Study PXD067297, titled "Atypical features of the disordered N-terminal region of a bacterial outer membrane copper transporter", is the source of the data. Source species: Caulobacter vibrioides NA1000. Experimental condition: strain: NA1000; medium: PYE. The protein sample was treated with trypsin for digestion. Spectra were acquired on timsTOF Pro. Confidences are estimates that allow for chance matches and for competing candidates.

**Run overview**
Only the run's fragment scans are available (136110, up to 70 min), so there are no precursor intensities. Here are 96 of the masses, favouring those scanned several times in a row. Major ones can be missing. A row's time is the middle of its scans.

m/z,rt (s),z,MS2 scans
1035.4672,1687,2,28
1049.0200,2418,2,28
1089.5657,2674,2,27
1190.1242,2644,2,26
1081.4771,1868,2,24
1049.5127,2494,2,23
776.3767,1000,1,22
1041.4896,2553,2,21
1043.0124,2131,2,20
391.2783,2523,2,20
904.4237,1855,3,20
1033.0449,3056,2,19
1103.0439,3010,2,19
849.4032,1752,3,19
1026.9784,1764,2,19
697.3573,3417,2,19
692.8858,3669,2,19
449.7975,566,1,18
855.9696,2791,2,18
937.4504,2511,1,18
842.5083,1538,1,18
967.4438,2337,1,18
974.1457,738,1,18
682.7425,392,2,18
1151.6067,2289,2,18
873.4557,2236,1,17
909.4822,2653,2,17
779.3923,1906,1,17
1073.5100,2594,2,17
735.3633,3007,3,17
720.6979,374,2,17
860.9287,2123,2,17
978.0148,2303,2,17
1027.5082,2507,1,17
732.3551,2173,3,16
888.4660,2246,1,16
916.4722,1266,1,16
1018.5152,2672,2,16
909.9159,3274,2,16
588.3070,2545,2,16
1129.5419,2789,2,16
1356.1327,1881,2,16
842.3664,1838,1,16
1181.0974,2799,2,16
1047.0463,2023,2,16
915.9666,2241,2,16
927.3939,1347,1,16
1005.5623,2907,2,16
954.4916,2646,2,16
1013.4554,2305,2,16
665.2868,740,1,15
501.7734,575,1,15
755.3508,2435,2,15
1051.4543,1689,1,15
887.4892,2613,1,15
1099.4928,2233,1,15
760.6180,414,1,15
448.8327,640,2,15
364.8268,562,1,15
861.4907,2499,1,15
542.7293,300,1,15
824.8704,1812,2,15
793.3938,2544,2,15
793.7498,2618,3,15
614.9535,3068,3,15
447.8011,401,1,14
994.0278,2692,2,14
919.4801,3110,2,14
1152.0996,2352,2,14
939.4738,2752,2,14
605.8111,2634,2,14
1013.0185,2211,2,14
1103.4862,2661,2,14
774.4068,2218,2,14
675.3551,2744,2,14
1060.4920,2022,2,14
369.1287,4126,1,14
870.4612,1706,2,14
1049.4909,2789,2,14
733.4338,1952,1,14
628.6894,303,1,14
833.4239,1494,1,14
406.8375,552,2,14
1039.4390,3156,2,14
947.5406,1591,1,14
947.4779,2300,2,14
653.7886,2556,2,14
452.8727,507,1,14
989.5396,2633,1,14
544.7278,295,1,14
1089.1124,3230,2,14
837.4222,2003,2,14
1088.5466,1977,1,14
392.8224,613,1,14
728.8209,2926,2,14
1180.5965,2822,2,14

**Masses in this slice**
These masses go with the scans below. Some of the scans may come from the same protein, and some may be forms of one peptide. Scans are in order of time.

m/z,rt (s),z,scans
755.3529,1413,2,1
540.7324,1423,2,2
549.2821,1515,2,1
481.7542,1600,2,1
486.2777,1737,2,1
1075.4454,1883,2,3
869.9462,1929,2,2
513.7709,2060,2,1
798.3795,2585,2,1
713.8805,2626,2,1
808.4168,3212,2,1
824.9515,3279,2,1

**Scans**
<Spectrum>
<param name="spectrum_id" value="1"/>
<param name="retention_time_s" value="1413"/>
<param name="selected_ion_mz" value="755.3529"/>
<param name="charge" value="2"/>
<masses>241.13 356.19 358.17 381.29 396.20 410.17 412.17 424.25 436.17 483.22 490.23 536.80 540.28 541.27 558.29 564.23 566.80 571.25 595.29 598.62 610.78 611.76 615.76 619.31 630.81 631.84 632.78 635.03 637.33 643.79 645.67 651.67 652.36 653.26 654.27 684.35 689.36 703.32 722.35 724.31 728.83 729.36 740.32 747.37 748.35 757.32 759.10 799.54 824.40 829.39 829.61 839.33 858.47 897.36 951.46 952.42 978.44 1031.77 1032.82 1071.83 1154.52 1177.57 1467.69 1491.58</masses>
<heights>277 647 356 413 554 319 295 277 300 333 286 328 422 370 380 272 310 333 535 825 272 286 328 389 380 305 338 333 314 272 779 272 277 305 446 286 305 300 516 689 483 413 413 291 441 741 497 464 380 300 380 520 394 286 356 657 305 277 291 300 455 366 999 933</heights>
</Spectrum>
Proposed sequence: NLQTTLDAGSC[Carbamidomethyl]SSR
Confidence in the match: good, 90%
Matched peaks: 356.19 (b3) | 540.28 (b5-H2O) | 541.27 (b5-NH3) | 558.29 (b5) | 632.78 (y12-H2O^2) | 653.26 (y6) | 724.31 (y7) | 839.33 (y8) | 952.42 (y9) | 1154.52 (y11)

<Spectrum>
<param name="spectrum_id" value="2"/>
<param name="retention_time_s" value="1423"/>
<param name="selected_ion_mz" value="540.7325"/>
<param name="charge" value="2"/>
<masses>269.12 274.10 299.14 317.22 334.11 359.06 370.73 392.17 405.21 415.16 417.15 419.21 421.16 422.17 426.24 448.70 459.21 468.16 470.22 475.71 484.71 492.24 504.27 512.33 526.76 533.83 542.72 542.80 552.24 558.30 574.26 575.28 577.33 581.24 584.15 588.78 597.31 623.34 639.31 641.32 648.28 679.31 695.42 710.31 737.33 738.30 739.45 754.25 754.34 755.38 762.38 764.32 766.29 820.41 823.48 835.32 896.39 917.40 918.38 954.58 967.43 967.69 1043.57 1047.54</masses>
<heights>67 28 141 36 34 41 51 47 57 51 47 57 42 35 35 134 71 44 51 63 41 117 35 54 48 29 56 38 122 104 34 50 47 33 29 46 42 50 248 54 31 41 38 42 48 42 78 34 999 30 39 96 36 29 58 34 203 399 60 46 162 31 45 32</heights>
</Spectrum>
Proposed sequence: YYDFSETR
Confidence in the match: firm, 99%
Matched peaks: 299.14 (a2) | 405.21 (y3) | 459.21 (y7^2) | 492.24 (y4) | 639.31 (y5) | 754.34 (y6) | 917.40 (y7)

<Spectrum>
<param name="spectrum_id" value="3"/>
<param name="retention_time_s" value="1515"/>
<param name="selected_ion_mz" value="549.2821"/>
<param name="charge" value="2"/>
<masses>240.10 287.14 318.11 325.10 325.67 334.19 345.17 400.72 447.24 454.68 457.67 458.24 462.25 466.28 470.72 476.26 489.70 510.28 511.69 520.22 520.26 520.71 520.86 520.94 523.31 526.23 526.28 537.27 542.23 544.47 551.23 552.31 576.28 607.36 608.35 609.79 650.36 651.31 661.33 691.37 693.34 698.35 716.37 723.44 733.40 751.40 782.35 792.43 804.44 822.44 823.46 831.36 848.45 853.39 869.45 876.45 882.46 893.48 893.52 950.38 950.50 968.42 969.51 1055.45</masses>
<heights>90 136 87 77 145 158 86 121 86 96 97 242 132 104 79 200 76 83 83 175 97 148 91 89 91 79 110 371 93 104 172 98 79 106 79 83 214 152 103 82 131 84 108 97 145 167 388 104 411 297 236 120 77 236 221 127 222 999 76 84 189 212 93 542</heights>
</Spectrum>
Proposed sequence: TNALHLTAAGE
Confidence in the match: firm, 99%
Matched peaks: 287.14 (b3) | 447.24 (b9^2) | 520.26 (b5-NH3) | 537.27 (b5) | 650.36 (b6) | 698.35 (y7) | 733.40 (b7-H2O) | 751.40 (b7) | 804.44 (b8-H2O) | 822.44 (b8) | 876.45 (b9-NH3) | 882.46 (y9) | 893.48 (b9) | 950.50 (b10)

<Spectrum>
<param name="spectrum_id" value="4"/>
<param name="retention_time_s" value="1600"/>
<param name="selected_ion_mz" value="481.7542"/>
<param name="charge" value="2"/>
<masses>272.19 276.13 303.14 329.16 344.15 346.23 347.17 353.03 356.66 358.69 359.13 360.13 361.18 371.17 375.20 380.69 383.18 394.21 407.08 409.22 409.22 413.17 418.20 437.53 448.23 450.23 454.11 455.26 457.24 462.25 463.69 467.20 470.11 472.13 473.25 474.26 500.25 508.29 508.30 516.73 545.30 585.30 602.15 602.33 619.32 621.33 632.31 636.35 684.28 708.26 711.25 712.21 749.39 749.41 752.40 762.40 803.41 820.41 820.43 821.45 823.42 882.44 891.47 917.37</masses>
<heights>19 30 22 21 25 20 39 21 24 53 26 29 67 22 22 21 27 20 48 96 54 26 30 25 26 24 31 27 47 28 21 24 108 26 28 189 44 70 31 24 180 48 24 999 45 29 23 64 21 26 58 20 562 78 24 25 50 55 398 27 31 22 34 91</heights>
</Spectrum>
Proposed sequence: AAAFGALGER
Confidence in the match: firm, 99%
Matched peaks: 276.13 (int(AFG)) | 344.15 (y3-NH3) | 347.17 (int(AAFG)) | 361.18 (y3) | 375.20 (y7^2) | 418.20 (b5) | 457.24 (y4-NH3) | 473.25 (precursor-NH3^2) | 474.26 (y4) | 545.30 (y5) | 585.30 (y6-NH3) | 602.33 (b7) | 749.39 (y7) | 803.41 (y8-NH3) | 820.43 (y8) | 891.47 (y9)

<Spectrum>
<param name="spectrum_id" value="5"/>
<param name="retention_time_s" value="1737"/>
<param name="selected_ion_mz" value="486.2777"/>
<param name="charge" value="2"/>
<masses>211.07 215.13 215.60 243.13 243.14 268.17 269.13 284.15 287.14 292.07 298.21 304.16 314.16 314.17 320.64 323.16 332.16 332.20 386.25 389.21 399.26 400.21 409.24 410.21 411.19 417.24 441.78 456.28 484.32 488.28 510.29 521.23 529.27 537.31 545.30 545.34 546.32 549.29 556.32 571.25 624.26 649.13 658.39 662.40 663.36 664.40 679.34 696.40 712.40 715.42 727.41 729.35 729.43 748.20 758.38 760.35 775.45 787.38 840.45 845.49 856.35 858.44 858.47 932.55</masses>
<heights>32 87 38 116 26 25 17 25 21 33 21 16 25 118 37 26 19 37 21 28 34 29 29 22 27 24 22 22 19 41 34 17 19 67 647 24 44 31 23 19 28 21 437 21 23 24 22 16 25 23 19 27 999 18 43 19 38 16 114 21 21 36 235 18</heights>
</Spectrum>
Proposed sequence: LEALGAIER
Confidence in the match: firm, 99%
Matched peaks: 243.13 (b2) | 304.16 (y2) | 314.17 (b3) | 400.21 (y3-NH3) | 409.24 (b4-H2O) | 417.24 (y3) | 488.28 (y4) | 537.31 (b6-H2O) | 545.30 (y5) | 658.39 (y6) | 712.40 (y7-NH3) | 729.43 (y7) | 840.45 (y8-H2O) | 858.47 (y8)

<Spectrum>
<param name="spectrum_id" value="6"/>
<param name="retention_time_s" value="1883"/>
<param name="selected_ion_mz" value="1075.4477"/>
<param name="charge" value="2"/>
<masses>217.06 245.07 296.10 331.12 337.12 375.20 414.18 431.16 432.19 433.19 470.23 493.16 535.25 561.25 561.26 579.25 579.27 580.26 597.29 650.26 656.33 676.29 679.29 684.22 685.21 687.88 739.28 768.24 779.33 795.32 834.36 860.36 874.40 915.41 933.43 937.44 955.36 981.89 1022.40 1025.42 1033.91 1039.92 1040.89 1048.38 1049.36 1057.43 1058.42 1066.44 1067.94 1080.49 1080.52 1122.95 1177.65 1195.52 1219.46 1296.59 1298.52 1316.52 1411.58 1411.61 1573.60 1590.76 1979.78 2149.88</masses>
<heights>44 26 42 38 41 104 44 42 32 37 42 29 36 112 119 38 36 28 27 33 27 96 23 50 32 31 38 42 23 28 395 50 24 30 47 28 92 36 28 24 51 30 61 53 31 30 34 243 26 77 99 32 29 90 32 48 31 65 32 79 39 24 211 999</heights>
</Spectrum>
Proposed sequence: AVC[Carbamidomethyl]TFC[Carbamidomethyl]DTDFVGTDGENGGK
Confidence in the match: firm, 99%
Matched peaks: 375.20 (y4) | 414.18 (b4-H2O) | 432.19 (b4) | 561.25 (b5-H2O) | 561.26 (y6) | 579.27 (b5) | 676.29 (y7) | 739.28 (b6) | 834.36 (y9) | 915.41 (y10-H2O) | 933.43 (y10) | 955.36 (b8) | 981.89 (y18-NH3^2) | 1039.92 (y19^2) | 1066.44 (precursor-H2O^2) | 1080.49 (y11) | 1195.52 (y12) | 1296.59 (y13) | 1298.52 (b11-H2O) | 1316.52 (b11) | 1411.61 (y14) | 1979.78 (y18) | 2149.88 (precursor)

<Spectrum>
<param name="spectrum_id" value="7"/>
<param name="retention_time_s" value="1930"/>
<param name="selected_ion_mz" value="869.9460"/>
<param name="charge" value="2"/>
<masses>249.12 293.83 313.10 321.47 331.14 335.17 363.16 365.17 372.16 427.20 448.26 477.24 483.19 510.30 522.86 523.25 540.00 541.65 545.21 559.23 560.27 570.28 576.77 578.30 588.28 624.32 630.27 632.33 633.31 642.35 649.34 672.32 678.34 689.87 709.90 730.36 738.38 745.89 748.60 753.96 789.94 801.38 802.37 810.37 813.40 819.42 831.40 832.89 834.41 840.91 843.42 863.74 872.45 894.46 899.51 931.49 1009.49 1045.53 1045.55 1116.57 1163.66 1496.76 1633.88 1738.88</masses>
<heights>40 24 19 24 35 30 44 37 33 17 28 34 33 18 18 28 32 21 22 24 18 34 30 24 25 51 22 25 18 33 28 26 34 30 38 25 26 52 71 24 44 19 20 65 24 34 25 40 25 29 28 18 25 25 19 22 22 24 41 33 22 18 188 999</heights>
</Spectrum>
Proposed sequence: TFNLFANNNTTTRPK
Confidence in the match: good, 90%
Matched peaks: 249.12 (b2) | 335.17 (a3) | 363.16 (b3) | 632.33 (y11^2) | 745.89 (y13^2) | 819.42 (y14^2) | 931.49 (y8) | 1045.53 (y9) | 1116.57 (y10) | 1738.88 (precursor)

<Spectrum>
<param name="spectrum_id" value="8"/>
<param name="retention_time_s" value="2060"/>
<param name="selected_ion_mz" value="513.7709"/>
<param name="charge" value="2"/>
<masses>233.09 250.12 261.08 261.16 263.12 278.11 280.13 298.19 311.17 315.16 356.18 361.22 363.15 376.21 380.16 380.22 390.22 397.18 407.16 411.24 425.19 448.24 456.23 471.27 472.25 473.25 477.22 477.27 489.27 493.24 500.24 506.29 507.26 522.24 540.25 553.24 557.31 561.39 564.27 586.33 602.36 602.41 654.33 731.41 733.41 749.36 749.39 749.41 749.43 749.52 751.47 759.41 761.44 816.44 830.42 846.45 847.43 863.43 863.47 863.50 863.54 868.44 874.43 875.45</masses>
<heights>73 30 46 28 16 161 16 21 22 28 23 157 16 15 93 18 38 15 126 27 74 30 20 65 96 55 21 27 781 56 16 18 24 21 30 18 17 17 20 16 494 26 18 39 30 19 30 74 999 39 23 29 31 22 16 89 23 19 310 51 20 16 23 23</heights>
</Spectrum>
Proposed sequence: YGGFIDARK
Confidence in the match: good, 90%
Matched peaks: 250.12 (a3) | 261.16 (int(FI)) | 278.11 (b3) | 425.19 (b4) | 471.27 (y4-H2O) | 472.25 (y4-NH3) | 489.27 (y4) | 602.36 (y5) | 731.41 (y6-H2O) | 749.43 (y6) | 846.45 (y8-NH3) | 863.47 (y8)

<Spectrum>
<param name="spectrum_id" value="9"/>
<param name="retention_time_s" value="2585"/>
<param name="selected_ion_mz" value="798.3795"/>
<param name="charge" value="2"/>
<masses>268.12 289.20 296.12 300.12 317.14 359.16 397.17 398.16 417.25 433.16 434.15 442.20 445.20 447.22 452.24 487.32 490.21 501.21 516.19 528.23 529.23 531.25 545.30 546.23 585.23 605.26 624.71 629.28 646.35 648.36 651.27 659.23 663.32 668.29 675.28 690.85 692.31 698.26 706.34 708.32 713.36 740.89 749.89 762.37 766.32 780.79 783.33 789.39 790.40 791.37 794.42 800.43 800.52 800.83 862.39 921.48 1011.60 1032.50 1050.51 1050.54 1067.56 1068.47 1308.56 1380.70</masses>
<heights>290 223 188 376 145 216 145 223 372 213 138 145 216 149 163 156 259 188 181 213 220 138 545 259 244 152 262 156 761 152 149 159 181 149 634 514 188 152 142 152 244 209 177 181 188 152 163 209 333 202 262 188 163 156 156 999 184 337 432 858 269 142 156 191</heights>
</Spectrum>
Proposed sequence: DTTDLEQFTQELR
Confidence in the match: firm, 99%
Matched peaks: 300.12 (b3-H2O) | 417.25 (y3) | 433.16 (b4) | 452.24 (y7-H2O^2) | 528.23 (b5-H2O) | 545.30 (y4) | 546.23 (b5) | 646.35 (y5) | 675.28 (b6) | 789.39 (precursor-H2O^2) | 921.48 (y7) | 1032.50 (y8-H2O) | 1050.51 (y8) | 1308.56 (b11)

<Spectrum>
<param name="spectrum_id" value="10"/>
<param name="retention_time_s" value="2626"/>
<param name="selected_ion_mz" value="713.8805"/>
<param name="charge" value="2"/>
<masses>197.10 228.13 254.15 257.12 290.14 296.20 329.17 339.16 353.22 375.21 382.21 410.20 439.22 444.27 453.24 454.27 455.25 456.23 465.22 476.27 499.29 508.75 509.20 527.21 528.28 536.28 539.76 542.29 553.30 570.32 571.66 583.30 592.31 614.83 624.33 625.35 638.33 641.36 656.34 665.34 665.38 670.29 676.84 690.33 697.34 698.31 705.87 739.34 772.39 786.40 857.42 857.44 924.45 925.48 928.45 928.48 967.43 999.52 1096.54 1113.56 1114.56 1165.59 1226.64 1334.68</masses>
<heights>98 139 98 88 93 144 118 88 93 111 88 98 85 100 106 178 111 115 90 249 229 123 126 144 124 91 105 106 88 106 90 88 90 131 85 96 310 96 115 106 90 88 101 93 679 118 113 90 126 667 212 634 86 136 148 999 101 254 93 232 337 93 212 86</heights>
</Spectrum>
Proposed sequence: VTLNAAAFYTDIK
Confidence in the match: firm, 99%
Matched peaks: 296.20 (b3-H2O) | 456.23 (y8-NH3^2) | 476.27 (y4) | 499.29 (b5) | 527.21 (int(FYTD)) | 553.30 (b6-NH3) | 570.32 (b6) | 624.33 (b7-NH3) | 641.36 (b7) | 786.40 (y6) | 857.44 (y7) | 928.48 (y8) | 999.52 (y9) | 1096.54 (y10-NH3) | 1113.56 (y10) | 1226.64 (y11)

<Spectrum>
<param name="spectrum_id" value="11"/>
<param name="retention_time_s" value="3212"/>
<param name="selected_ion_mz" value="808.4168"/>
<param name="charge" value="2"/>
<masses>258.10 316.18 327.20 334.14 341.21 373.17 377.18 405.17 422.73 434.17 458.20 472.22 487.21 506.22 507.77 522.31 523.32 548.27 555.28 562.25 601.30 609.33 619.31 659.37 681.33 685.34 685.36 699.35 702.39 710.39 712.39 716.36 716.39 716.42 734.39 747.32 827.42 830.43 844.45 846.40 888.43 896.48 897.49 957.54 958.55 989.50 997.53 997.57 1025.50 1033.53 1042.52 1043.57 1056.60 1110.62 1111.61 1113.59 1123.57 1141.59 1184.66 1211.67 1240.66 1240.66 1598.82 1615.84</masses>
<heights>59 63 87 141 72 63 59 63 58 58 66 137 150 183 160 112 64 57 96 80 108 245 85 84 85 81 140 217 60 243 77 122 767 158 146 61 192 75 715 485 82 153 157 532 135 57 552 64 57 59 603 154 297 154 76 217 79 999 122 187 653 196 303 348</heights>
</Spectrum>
Proposed sequence: FDAATLTSVTSFISR
Confidence in the match: firm, 99%
Matched peaks: 334.14 (b3) | 377.18 (a4) | 405.17 (b4) | 506.22 (b5) | 522.31 (y4) | 601.30 (b6-H2O) | 609.33 (y5) | 619.31 (b6) | 710.39 (y6) | 896.48 (y8) | 989.50 (b10-H2O) | 997.53 (y9) | 1110.62 (y10) | 1211.67 (y11)

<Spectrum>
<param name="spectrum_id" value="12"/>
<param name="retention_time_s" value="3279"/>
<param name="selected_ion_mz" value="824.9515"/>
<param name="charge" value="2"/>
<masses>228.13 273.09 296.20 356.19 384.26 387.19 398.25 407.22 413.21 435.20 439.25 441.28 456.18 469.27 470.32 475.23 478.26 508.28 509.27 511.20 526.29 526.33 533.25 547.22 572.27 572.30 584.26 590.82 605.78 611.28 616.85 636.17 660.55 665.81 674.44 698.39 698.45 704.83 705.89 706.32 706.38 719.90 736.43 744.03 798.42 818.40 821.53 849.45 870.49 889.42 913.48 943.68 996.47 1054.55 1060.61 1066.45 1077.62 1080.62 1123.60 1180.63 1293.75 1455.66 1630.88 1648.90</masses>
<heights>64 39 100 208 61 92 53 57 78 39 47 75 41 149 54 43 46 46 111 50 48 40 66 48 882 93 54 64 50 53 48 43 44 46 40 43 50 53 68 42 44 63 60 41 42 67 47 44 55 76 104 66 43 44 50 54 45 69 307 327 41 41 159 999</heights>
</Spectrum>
Proposed sequence: AGINLGPLDLIPDGGAR
Confidence in the match: good, 90%
Matched peaks: 356.19 (b4) | 439.25 (int(PLDL)) | 441.28 (a5) | 469.27 (b5) | 475.23 (y5) | 508.28 (b6-H2O) | 509.27 (b6-NH3) | 526.29 (b6) | 572.27 (y6) | 590.82 (y12^2) | 736.43 (b8) | 913.48 (y9) | 1060.61 (b11-NH3) | 1077.62 (b11) | 1123.60 (y11) | 1180.63 (y12) | 1648.90 (precursor)

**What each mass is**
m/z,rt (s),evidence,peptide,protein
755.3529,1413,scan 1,NLQTTLDAGSC[Carbamidomethyl]SSR,TonB-dependent receptor (A0A0H3CDQ6)
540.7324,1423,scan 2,YYDFSETR,TonB-dependent receptor (A0A0H3CDQ6)
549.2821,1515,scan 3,TNALHLTAAGE,MarR-family transcriptional regulator (A0A0H3C962)
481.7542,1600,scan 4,AAAFGALGER,MarR-family transcriptional regulator (A0A0H3C962)
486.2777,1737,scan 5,LEALGAIER,MarR-family transcriptional regulator (A0A0H3C962)
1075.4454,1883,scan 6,AVC[Carbamidomethyl]TFC[Carbamidomethyl]DTDFVGTDGENGGK,queE
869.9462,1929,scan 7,TFNLFANNNTTTRPK,TonB-dependent receptor (A0A0H3CDQ6)
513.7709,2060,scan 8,YGGFIDARK,TonB-dependent receptor (A0A0H3CDQ6)
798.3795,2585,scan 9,DTTDLEQFTQELR,TonB-dependent receptor (A0A0H3CDQ6)
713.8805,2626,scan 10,VTLNAAAFYTDIK,TonB-dependent receptor (A0A0H3CDQ6)
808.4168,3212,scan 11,FDAATLTSVTSFISR,TonB-dependent receptor (A0A0H3CDQ6)
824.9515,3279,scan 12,AGINLGPLDLIPDGGAR,Rieske (2Fe-2S) domain protein (A0A0H3CA82)

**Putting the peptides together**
- Scans 1, 2, 7, 8, 9, 10 and 11: 7 peptides of TonB-dependent receptor (CCNA_03574, A0A0H3CDQ6). These scans cover residues 225-233, 283-297, 328-342, 376-388, 479-486 and 580-606 of its 800 residues.
- Scans 3, 4 and 5: 3 peptides of MarR-family transcriptional regulator (CCNA_02474, A0A0H3C962). These scans cover residues 7-16, 81-89 and 97-107 of its 158 residues.